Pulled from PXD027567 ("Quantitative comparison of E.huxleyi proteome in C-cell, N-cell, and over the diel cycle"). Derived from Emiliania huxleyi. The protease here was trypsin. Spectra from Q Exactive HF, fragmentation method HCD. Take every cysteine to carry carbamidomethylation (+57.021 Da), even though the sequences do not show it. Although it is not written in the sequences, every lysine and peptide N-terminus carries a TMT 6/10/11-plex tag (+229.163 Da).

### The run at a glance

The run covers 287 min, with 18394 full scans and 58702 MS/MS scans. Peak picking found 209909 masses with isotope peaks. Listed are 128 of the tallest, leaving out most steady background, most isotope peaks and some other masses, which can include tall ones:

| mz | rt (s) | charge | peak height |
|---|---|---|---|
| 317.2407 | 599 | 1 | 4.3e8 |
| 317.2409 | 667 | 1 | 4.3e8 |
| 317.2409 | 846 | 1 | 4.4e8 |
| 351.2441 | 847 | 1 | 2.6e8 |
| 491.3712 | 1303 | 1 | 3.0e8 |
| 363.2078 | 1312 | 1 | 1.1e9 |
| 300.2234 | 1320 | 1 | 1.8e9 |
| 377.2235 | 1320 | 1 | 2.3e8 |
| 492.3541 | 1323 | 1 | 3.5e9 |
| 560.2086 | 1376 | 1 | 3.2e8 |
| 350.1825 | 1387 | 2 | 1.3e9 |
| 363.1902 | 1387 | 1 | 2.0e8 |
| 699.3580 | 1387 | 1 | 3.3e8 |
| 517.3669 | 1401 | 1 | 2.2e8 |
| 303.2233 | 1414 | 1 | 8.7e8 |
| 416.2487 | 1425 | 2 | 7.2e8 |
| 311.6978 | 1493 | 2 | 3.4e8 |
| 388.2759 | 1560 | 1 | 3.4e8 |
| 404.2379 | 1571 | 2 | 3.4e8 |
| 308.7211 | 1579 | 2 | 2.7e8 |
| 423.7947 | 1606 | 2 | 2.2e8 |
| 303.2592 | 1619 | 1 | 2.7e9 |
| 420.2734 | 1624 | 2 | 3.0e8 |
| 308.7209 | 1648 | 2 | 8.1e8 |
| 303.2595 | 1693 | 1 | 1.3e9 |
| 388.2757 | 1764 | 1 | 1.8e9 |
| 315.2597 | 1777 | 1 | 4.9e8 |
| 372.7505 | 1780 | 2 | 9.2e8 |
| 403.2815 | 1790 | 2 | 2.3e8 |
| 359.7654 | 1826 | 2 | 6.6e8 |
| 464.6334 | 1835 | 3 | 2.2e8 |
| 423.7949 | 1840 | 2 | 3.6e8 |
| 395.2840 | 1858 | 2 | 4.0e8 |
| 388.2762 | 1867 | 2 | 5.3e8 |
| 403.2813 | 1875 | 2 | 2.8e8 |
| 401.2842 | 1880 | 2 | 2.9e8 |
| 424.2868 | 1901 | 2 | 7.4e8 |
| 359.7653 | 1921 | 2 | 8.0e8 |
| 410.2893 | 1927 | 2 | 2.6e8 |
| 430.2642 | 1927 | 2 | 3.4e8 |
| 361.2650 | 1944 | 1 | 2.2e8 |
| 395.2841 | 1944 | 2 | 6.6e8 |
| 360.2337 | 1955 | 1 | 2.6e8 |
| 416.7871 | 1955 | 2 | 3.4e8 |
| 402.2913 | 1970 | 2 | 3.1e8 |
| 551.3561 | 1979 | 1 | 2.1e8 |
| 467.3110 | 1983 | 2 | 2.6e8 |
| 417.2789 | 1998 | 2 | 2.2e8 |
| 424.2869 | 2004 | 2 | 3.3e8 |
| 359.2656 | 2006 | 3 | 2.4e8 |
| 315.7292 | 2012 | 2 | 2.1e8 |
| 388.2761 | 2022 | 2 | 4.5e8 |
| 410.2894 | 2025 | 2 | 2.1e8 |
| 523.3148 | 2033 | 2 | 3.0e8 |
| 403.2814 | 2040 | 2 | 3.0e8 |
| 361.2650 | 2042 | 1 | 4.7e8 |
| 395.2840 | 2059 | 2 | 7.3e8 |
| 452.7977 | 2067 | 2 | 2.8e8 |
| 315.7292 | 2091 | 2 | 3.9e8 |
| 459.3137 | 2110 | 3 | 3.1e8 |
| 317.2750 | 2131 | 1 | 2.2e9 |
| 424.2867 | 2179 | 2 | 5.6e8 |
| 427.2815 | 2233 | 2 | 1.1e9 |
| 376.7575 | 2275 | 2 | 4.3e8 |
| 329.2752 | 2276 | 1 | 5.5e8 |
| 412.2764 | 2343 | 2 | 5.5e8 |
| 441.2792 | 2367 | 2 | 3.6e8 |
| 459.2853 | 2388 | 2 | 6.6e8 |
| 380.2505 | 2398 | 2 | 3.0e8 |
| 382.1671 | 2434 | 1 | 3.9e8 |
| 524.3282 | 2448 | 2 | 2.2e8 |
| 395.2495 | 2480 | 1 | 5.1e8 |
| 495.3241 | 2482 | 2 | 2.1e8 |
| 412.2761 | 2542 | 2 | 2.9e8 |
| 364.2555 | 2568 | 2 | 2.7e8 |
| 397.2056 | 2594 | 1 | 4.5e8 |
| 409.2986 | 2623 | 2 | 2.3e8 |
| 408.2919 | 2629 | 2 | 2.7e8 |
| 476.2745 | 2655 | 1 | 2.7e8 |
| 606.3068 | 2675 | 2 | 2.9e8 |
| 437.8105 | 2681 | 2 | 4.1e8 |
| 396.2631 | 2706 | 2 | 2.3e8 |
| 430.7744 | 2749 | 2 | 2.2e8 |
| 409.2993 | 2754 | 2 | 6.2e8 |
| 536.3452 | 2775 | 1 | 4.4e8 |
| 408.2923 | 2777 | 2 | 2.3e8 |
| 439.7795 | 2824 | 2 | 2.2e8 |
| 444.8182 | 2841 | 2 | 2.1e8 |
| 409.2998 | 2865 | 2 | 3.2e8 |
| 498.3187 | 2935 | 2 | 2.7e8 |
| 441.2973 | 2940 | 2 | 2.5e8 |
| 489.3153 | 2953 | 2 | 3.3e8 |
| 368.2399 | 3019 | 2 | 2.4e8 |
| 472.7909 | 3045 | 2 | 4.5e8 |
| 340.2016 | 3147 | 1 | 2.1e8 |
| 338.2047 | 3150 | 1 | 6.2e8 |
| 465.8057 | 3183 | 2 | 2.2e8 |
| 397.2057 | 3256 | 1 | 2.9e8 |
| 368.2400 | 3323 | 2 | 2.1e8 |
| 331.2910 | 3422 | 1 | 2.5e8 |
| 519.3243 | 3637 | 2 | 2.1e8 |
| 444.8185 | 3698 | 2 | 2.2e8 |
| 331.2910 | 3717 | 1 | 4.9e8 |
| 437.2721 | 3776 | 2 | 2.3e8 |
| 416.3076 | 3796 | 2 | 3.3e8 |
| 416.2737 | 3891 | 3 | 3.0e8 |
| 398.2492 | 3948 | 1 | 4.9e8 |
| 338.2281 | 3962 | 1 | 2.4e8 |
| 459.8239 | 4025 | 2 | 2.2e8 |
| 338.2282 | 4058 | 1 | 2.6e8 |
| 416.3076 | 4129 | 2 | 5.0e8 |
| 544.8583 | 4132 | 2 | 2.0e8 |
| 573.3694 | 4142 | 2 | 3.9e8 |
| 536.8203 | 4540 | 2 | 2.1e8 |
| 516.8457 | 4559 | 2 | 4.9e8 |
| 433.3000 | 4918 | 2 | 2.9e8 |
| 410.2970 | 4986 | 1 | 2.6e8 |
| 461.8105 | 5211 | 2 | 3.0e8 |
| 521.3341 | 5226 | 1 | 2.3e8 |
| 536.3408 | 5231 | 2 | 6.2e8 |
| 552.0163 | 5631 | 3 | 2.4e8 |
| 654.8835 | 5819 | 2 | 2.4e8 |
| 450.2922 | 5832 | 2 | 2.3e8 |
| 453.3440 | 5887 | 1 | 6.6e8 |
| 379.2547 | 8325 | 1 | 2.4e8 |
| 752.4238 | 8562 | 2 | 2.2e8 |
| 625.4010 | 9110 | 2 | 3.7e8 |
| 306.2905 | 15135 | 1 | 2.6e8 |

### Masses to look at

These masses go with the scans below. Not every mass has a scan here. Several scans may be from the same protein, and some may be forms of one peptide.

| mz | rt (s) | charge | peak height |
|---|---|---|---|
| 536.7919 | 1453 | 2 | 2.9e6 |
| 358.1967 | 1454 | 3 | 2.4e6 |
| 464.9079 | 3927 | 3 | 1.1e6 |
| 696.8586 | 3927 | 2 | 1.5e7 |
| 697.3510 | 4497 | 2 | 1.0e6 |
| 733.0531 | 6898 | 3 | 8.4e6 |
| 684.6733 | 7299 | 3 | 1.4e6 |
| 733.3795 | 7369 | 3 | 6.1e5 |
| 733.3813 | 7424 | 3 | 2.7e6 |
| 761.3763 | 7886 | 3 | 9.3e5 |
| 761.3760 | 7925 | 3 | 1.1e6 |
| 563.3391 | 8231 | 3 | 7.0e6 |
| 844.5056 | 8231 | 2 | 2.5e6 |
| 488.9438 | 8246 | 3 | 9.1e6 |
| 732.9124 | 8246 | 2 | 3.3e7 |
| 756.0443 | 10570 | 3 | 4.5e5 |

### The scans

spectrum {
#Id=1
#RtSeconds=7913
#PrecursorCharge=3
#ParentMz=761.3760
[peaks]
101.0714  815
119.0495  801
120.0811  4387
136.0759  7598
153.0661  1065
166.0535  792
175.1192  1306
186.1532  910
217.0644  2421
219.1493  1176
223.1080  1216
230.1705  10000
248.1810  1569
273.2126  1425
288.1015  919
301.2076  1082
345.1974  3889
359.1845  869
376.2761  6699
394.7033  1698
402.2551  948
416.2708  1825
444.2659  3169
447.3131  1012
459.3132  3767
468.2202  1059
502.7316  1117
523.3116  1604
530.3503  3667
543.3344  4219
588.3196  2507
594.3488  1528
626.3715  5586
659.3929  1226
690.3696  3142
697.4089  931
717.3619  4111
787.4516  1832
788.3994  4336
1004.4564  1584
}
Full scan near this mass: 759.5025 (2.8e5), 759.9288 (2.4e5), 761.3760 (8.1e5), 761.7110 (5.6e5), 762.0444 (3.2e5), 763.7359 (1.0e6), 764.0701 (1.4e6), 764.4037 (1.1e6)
Fragment matches:
  376.2761 y1
  523.3116 y2
  594.3488 y3
  301.2076 b1
  402.2551 b2
  588.3196 b4
  717.3619 b5
  788.3994 b6
  459.3132 y2-CH4SO
  530.3503 y3-CH4SO
  659.3929 y4-CH4SO
  787.4516 y6-CH4SO
  1004.4564 b8-H2O
  273.2126 a1
  120.0811 immonium F
  136.0759 immonium Y
  230.1705 whole tag
Matches:
1. ATGEEAM(ox)SYFVGAEAM(ox)K | 99%

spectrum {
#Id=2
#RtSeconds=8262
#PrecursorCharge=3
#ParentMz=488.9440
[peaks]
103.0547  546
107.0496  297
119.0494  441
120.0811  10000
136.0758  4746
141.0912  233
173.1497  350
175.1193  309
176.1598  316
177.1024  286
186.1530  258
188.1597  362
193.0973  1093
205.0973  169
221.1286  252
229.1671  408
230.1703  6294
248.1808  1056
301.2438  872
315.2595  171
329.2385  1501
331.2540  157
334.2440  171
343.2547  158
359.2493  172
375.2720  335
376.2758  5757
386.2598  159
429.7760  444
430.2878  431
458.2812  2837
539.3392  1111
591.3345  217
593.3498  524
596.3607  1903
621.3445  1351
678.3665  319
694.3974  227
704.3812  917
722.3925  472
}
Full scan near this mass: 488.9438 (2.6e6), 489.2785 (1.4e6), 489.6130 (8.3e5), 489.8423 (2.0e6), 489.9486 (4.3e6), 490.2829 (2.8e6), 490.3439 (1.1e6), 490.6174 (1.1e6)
Fragment matches:
  376.2758 y1
  539.3392 y2
  596.3607 y3
  329.2385 b1
  458.2812 b2
  621.3445 b3
  722.3925 b4
  359.2493 y1-NH3
  704.3812 b4-H2O
  301.2438 a1
  430.2878 a2
  593.3498 a3
  694.3974 a4
  177.1024 int. FG-CO
  205.0973 int. FG
  120.0811 immonium F
  136.0758 immonium Y
  230.1703 whole tag
Matches:
1. VEYTFGYK | 99%

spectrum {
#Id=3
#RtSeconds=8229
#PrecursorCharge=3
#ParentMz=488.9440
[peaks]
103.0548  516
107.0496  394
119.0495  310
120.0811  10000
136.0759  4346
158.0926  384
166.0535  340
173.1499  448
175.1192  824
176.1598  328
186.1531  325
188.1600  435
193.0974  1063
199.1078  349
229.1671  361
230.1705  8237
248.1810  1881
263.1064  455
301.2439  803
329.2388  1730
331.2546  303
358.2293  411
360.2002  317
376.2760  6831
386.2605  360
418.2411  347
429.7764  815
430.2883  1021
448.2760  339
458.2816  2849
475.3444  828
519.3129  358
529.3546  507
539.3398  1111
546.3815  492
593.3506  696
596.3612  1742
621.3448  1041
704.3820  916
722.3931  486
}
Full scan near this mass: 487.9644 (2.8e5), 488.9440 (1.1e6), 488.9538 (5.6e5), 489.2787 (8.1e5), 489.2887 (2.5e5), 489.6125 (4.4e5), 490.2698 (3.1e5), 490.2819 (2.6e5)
Same precursor as scan 2. Shared peaks include that scan's b1, b2, b3, b4, y1, y2 and y3.
Fragment matches:
  376.2760 y1
  539.3398 y2
  596.3612 y3
  329.2388 b1
  458.2816 b2
  621.3448 b3
  722.3931 b4
  704.3820 b4-H2O
  301.2439 a1
  430.2883 a2
  593.3506 a3
  120.0811 immonium F
  136.0759 immonium Y
  230.1705 whole tag
Matches:
1. VEYTFGYK | 99%

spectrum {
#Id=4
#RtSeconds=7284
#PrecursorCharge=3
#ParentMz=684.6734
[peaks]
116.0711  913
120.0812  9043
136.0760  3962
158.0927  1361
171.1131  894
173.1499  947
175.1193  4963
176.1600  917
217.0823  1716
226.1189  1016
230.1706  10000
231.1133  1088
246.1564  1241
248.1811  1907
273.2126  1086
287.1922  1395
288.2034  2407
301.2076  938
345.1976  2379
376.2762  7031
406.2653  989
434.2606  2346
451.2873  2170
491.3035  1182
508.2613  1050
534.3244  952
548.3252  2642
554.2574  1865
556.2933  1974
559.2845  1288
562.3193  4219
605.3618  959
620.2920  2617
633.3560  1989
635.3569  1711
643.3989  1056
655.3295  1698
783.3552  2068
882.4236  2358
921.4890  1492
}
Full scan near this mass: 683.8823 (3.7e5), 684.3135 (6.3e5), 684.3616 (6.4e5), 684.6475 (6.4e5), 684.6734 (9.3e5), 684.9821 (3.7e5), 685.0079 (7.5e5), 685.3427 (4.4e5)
Fragment matches:
  376.2762 y1
  491.3035 y2
  246.1564 y2++
  548.3252 y3
  635.3569 y4
  301.2076 b1
  620.2920 b4
  783.3552 b5
  882.4236 b6
  556.2933 b4-CH4SO
  273.2126 a1
  120.0812 immonium F
  136.0760 immonium Y
  230.1706 whole tag
Matches:
1. AM(ox)GDYVFTDATSGDK | 99%

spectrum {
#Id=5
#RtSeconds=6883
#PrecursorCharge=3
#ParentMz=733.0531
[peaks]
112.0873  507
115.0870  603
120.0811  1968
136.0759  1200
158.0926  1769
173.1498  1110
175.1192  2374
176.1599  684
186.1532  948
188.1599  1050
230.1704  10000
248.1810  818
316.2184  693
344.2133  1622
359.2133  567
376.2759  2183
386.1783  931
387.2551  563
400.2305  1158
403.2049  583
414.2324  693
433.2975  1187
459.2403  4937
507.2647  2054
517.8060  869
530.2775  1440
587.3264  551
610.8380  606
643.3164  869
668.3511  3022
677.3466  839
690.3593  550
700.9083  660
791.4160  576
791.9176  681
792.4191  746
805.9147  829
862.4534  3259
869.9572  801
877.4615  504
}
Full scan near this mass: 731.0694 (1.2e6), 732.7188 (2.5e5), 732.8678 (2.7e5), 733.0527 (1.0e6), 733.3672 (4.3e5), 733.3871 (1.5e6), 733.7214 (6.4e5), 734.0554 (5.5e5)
Fragment matches:
  175.1192 y1
  403.2049 y4
  587.3264 y6
  791.4160 y8
  862.4534 y9
  869.9572 y15++
  344.2133 b1
  459.2403 b2
  530.2775 b3
  677.3466 b4
  517.8060 b5++
  610.8380 b7++
  668.3511 b8++
  805.9147 b11++
  158.0926 y1-NH3
  386.1783 y4-NH3
  316.2184 a1
  112.0873 immonium R-NH3
  120.0811 immonium F
  230.1704 whole tag
Matches:
1. NDAFKGEDAGFAINGGR | 99%

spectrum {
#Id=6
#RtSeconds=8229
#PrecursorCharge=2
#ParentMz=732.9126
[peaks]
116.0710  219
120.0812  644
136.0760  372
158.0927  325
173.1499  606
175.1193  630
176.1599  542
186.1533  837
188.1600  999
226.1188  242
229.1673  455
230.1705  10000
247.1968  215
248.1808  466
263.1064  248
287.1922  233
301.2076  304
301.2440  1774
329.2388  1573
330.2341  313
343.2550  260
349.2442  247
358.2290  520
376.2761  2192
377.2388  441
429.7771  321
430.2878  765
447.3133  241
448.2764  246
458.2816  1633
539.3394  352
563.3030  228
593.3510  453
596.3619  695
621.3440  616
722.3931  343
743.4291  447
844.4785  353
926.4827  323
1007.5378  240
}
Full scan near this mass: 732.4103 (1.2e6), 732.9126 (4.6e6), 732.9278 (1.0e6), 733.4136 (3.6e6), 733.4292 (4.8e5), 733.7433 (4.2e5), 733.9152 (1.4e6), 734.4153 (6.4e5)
The same neutral mass as scan 2, in a different charge state. Shared peaks include that scan's b1, b2, b3, b4, y1, y2 and y3.
Fragment matches:
  376.2761 y1
  539.3394 y2
  596.3619 y3
  743.4291 y4
  844.4785 y5
  1007.5378 y6
  329.2388 b1
  458.2816 b2
  621.3440 b3
  722.3931 b4
  926.4827 b6
  301.2440 a1
  430.2878 a2
  593.3510 a3
  120.0812 immonium F
  136.0760 immonium Y
  230.1705 whole tag
Matches:
1. VEYTFGYK | 99%

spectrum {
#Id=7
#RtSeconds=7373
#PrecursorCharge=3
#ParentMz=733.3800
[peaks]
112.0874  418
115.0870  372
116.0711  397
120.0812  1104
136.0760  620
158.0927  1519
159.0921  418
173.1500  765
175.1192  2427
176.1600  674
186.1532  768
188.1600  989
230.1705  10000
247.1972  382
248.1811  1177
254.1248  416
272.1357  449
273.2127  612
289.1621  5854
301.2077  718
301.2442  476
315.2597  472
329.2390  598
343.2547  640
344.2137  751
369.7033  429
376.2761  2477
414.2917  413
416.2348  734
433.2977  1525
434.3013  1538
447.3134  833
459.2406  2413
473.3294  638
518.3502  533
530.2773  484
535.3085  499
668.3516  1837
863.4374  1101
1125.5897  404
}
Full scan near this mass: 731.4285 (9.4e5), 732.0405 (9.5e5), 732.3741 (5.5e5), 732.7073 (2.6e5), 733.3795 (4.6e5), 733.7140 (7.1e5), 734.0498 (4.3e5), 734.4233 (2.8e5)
Relative to scan 5, this peptide measures about 0.98 Da heavier. The peaks in common include that scan's b1, b2, b3, b8++ and y1. Shifted by that mass: that scan's y9 to 863.4374.
Fragment matches:
  175.1192 y1
  289.1621 y3
  863.4374 y9
  344.2137 b1
  459.2406 b2
  530.2773 b3
  668.3516 b8++
  158.0927 y1-NH3
  272.1357 y3-NH3
  112.0874 immonium R-NH3
  120.0812 immonium F
  230.1705 whole tag
Matches:
1. NDAFKGEDAGFAIN(deam)GGR | 75%

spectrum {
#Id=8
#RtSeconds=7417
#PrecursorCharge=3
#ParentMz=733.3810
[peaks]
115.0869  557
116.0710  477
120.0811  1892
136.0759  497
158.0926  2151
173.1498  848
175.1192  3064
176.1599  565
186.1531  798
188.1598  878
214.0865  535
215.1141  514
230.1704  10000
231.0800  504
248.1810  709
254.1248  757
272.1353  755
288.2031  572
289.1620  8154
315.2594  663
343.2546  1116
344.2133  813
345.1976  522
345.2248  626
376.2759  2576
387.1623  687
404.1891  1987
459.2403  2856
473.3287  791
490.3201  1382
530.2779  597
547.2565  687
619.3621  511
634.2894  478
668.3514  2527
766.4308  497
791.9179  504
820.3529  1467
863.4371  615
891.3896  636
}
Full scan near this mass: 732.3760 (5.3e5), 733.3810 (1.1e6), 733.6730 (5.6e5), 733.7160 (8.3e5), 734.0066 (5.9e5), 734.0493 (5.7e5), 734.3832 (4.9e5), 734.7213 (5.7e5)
Relative to scan 5, this peptide measures about 0.98 Da heavier. Shared peaks include that scan's b1, b2, b3, b8++ and y1. Shifted by that mass: scan 5's y4 to 404.1891, y9 to 863.4371.
Fragment matches:
  175.1192 y1
  289.1620 y3
  404.1891 y4
  863.4371 y9
  344.2133 b1
  459.2403 b2
  530.2779 b3
  668.3514 b8++
  158.0926 y1-NH3
  215.1141 y2-NH3
  272.1353 y3-NH3
  387.1623 y4-NH3
  120.0811 immonium F
  230.1704 whole tag
Matches:
1. NDAFKGEDAGFAIN(deam)GGR | 90%

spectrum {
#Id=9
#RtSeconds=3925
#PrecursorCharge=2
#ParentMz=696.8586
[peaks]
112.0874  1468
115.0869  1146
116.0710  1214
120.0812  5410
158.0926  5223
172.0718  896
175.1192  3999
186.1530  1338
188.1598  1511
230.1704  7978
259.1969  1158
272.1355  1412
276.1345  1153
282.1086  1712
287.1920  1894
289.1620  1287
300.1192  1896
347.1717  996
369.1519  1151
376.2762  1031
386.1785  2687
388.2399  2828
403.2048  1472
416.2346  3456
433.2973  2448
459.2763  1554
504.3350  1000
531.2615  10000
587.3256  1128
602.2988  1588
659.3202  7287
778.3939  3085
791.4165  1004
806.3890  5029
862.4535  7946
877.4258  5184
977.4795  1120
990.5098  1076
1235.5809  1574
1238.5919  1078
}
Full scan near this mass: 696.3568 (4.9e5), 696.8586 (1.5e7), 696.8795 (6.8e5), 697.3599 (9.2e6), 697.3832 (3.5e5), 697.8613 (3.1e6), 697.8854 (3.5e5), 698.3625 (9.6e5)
Against scan 5, the neutral mass is about 804.43 Da lighter. The peaks in common include that scan's y1, y4, y6, y8 and y9.
Fragment matches:
  175.1192 y1
  289.1620 y3
  403.2048 y4
  587.3256 y6
  791.4165 y8
  862.4535 y9
  977.4795 y10
  287.1920 b1
  416.2346 b2
  531.2615 b3
  602.2988 b4
  659.3202 b5
  806.3890 b6
  877.4258 b7
  990.5098 b8
  158.0926 y1-NH3
  272.1355 y3-NH3
  386.1785 y4-NH3
  259.1969 a1
  388.2399 a2
  778.3939 a6
  172.0718 int. NG
  276.1345 int. AGF
  347.1717 int. AGFA
  112.0874 immonium R-NH3
  120.0812 immonium F
  230.1704 whole tag
Matches:
1. GEDAGFAINGGR | 99%

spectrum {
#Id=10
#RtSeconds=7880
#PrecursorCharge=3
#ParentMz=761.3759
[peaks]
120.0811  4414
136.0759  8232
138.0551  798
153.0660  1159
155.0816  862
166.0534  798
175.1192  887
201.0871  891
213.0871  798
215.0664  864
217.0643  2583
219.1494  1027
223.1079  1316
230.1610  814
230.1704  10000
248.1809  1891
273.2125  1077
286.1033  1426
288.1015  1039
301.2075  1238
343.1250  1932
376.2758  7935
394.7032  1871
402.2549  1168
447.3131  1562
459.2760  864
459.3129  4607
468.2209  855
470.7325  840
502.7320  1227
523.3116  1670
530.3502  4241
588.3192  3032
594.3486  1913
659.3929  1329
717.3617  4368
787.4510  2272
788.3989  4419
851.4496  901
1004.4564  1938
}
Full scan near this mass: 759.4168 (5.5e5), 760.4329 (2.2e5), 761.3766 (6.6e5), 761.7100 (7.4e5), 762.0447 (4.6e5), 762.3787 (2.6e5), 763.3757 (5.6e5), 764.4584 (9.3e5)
Same precursor as scan 1. The peaks in common include that scan's b1, b2, b4, b5, b6, y1, y2 and y3.
Fragment matches:
  376.2758 y1
  523.3116 y2
  594.3486 y3
  851.4496 y6
  301.2075 b1
  402.2549 b2
  459.2760 b3
  588.3192 b4
  717.3617 b5
  788.3989 b6
  459.3129 y2-CH4SO
  530.3502 y3-CH4SO
  659.3929 y4-CH4SO
  787.4510 y6-CH4SO
  1004.4564 b8-H2O
  273.2125 a1
  201.0871 int. EA
  120.0811 immonium F
  136.0759 immonium Y
  230.1704 whole tag
Matches:
1. ATGEEAM(ox)SYFVGAEAM(ox)K | 99%

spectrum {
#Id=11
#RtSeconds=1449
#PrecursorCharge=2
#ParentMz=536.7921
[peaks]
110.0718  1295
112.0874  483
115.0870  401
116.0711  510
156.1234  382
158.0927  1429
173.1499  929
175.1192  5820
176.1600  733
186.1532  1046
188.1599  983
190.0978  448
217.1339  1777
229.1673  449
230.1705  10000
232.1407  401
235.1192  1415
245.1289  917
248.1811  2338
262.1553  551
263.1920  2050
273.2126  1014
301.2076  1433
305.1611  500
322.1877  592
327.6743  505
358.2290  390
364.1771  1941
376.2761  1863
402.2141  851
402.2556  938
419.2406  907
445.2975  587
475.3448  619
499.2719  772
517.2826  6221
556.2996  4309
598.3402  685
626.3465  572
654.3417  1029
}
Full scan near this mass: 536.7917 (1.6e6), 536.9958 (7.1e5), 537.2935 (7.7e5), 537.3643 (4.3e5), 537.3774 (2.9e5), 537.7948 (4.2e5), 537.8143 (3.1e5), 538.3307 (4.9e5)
Fragment matches:
  175.1192 y1
  322.1877 y2
  419.2406 y3
  556.2996 y4
  301.2076 b1
  402.2556 b2
  517.2826 b3
  654.3417 b4
  327.6743 b4++
  158.0927 y1-NH3
  305.1611 y2-NH3
  402.2141 y3-NH3
  499.2719 b3-H2O
  273.2126 a1
  626.3465 a4
  217.1339 int. PF-CO
  235.1192 int. HP
  245.1289 int. PF
  110.0718 immonium H
  112.0874 immonium R-NH3
  230.1705 whole tag
Matches:
1. ATDHPFR | 95%

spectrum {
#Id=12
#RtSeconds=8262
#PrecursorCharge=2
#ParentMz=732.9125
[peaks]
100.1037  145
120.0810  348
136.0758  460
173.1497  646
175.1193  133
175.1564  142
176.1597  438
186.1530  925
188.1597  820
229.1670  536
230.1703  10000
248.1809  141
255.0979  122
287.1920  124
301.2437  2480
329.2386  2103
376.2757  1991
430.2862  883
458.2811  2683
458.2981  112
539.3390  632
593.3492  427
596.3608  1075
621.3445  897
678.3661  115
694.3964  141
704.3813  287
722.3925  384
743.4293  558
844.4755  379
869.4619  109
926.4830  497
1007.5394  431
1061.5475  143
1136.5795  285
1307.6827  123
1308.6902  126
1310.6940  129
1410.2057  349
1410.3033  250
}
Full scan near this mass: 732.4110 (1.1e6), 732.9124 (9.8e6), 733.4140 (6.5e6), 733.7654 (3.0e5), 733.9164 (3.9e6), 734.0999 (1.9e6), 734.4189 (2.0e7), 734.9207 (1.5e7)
Same precursor as scan 6. Recurring here: scan 6's b4, b6, y1, y2, y3, y4, y5 and y6.
Fragment matches:
  376.2757 y1
  539.3390 y2
  596.3608 y3
  743.4293 y4
  844.4755 y5
  1007.5394 y6
  1136.5795 y7
  329.2386 b1
  458.2811 b2
  621.3445 b3
  722.3925 b4
  869.4619 b5
  926.4830 b6
  704.3813 b4-H2O
  301.2437 a1
  430.2862 a2
  593.3492 a3
  694.3964 a4
  120.0810 immonium F
  136.0758 immonium Y
  230.1703 whole tag
Matches:
1. VEYTFGYK | 99%

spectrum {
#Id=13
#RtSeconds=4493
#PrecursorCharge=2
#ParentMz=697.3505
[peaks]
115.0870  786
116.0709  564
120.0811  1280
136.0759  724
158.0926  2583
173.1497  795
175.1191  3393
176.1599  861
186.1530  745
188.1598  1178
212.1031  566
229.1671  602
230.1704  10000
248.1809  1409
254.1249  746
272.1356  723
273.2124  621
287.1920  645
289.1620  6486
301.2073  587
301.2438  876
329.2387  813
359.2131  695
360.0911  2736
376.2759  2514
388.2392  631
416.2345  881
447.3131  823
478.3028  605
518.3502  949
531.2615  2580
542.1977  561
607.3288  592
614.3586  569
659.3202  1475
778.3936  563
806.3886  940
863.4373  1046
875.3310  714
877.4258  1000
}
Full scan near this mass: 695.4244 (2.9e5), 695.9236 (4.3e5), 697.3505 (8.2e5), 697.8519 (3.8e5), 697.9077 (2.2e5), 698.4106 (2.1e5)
Compared with scan 9, the neutral mass is about 0.98 Da heavier. Recurring here: that scan's b1, b2, b3, b5, b6, b7, y1 and y3. Moved by the same mass: scan 9's y9 to 863.4373.
Fragment matches:
  175.1191 y1
  289.1620 y3
  863.4373 y9
  287.1920 b1
  416.2345 b2
  531.2615 b3
  659.3202 b5
  806.3886 b6
  877.4258 b7
  158.0926 y1-NH3
  272.1356 y3-NH3
  388.2392 a2
  778.3936 a6
  120.0811 immonium F
  230.1704 whole tag
Matches:
1. GEDAGFAIN(deam)GGR | 99%

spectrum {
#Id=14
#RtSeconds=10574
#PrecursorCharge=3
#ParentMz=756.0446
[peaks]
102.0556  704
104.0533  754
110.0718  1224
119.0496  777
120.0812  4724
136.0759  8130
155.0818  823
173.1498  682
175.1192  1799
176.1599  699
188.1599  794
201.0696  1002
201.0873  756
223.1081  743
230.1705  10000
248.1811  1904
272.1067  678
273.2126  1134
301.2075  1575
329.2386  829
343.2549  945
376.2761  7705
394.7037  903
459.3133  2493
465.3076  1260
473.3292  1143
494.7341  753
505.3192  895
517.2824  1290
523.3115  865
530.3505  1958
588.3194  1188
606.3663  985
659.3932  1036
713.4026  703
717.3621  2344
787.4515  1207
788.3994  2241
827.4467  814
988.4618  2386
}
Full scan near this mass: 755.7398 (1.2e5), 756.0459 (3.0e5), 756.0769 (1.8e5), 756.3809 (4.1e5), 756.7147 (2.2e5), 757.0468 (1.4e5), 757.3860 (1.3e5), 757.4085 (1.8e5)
Relative to scan 10, the neutral mass is about 15.99 Da lighter. Shared peaks include scan 10's b1, b4, b5, b6, y1 and y2.
Fragment matches:
  376.2761 y1
  523.3115 y2
  301.2075 b1
  588.3194 b4
  717.3621 b5
  788.3994 b6
  459.3133 y2-CH4SO
  530.3505 y3-CH4SO
  659.3932 y4-CH4SO
  787.4515 y6-CH4SO
  988.4618 b8-H2O
  273.2126 a1
  201.0873 int. EA
  102.0556 immonium E
  104.0533 immonium M
  120.0812 immonium F
  136.0759 immonium Y
  230.1705 whole tag
Matches:
1. ATGEEAMSYFVGAEAM(ox)K | 90%

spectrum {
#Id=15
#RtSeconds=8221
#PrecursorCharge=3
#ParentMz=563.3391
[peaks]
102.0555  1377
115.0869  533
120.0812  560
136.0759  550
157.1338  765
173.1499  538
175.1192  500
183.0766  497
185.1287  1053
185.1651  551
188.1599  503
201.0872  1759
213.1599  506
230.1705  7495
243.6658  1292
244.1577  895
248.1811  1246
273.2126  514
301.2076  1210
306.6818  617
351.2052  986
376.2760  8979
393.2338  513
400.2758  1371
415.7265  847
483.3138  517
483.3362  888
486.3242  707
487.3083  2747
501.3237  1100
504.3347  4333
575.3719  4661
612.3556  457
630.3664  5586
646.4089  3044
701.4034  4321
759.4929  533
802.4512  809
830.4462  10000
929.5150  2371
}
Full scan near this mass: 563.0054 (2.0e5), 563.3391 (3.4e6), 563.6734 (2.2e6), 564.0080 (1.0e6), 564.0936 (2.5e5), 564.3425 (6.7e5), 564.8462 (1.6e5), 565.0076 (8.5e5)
Fragment matches:
  376.2760 y1
  504.3347 y2
  575.3719 y3
  646.4089 y4
  759.4929 y5
  301.2076 b1
  400.2758 b2
  501.3237 b3
  630.3664 b4
  701.4034 b5
  830.4462 b6
  929.5150 b7
  486.3242 y2-H2O
  487.3083 y2-NH3
  244.1577 y2-NH3++
  483.3138 b3-H2O
  612.3556 b4-H2O
  273.2126 a1
  802.4512 a6
  157.1338 int. LA-CO
  183.0766 int. EA-H2O
  185.1287 int. LA
  185.1651 int. VL-CO
  201.0872 int. EA
  213.1599 int. VL
  102.0555 immonium E
  230.1705 whole tag
Matches:
1. AVTEAEVLAAQK | 99%

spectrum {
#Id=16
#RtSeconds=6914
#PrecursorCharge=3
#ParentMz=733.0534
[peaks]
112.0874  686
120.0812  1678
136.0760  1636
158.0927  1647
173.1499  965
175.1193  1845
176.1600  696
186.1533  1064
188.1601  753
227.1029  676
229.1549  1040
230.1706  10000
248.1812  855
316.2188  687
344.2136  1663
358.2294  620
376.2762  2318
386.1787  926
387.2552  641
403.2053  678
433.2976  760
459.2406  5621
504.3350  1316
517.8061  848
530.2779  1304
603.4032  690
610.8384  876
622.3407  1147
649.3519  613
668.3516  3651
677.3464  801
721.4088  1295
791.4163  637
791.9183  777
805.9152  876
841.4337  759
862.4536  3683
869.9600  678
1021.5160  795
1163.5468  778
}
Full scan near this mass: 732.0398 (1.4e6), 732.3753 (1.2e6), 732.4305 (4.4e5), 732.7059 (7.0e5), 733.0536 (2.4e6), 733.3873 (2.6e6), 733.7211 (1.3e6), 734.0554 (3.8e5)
The same precursor as scan 5. The peaks in common include scan 5's b7++, b8++, b11++, y1, y4, y8, y9 and y15++.
Fragment matches:
  175.1193 y1
  403.2053 y4
  791.4163 y8
  862.4536 y9
  1163.5468 y12
  869.9600 y15++
  344.2136 b1
  459.2406 b2
  530.2779 b3
  677.3464 b4
  517.8061 b5++
  610.8384 b7++
  668.3516 b8++
  805.9152 b11++
  841.4337 b12++
  158.0927 y1-NH3
  386.1787 y4-NH3
  316.2188 a1
  649.3519 a4
  112.0874 immonium R-NH3
  120.0812 immonium F
  230.1706 whole tag
Matches:
1. NDAFKGEDAGFAINGGR | 99%

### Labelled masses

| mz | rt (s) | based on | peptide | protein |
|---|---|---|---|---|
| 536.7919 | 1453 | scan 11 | ATDHPFR | SnoaL-like domain-containing protein (R1CQ20) |
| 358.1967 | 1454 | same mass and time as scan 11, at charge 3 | ATDHPFR | SnoaL-like domain-containing protein (R1CQ20) |
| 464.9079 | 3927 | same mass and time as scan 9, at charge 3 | GEDAGFAINGGR | SnoaL-like domain-containing protein (R1CQ20) |
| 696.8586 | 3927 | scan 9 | GEDAGFAINGGR | SnoaL-like domain-containing protein (R1CQ20) |
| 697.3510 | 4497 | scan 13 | GEDAGFAIN(deam)GGR | SnoaL-like domain-containing protein (R1CQ20) |
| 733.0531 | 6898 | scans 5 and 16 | NDAFKGEDAGFAINGGR | SnoaL-like domain-containing protein (R1CQ20) |
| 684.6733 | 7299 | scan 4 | AM(ox)GDYVFTDATSGDK | SnoaL-like domain-containing protein (R1CQ20) |
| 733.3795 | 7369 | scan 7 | NDAFKGEDAGFAIN(deam)GGR (uncertain) | SnoaL-like domain-containing protein (R1CQ20), if the peptide is right |
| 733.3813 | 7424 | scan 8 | NDAFKGEDAGFAIN(deam)GGR | SnoaL-like domain-containing protein (R1CQ20) |
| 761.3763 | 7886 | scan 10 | ATGEEAM(ox)SYFVGAEAM(ox)K | SnoaL-like domain-containing protein (R1CQ20) |
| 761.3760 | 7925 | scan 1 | ATGEEAM(ox)SYFVGAEAM(ox)K | SnoaL-like domain-containing protein (R1CQ20) |
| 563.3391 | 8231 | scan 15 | AVTEAEVLAAQK | SnoaL-like domain-containing protein (R1CQ20) |
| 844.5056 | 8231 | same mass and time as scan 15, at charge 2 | AVTEAEVLAAQK | SnoaL-like domain-containing protein (R1CQ20) |
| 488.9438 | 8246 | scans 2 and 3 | VEYTFGYK | SnoaL-like domain-containing protein (R1CQ20) |
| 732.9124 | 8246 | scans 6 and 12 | VEYTFGYK | SnoaL-like domain-containing protein (R1CQ20) |
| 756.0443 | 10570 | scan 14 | ATGEEAMSYFVGAEAM(ox)K | SnoaL-like domain-containing protein (R1CQ20) |

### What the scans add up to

- Scans 1, 2, 3, 4, 5, 6, 8, 9, 10, 11, 12, 13, 14, 15 and 16: 7 peptides of SnoaL-like domain-containing protein (EMIHUDRAFT_443720, R1CQ20). These scans cover residues 135-175, 196-210, 213-220 and 244-255 of its 405 residues. Scan 7 may belong here too.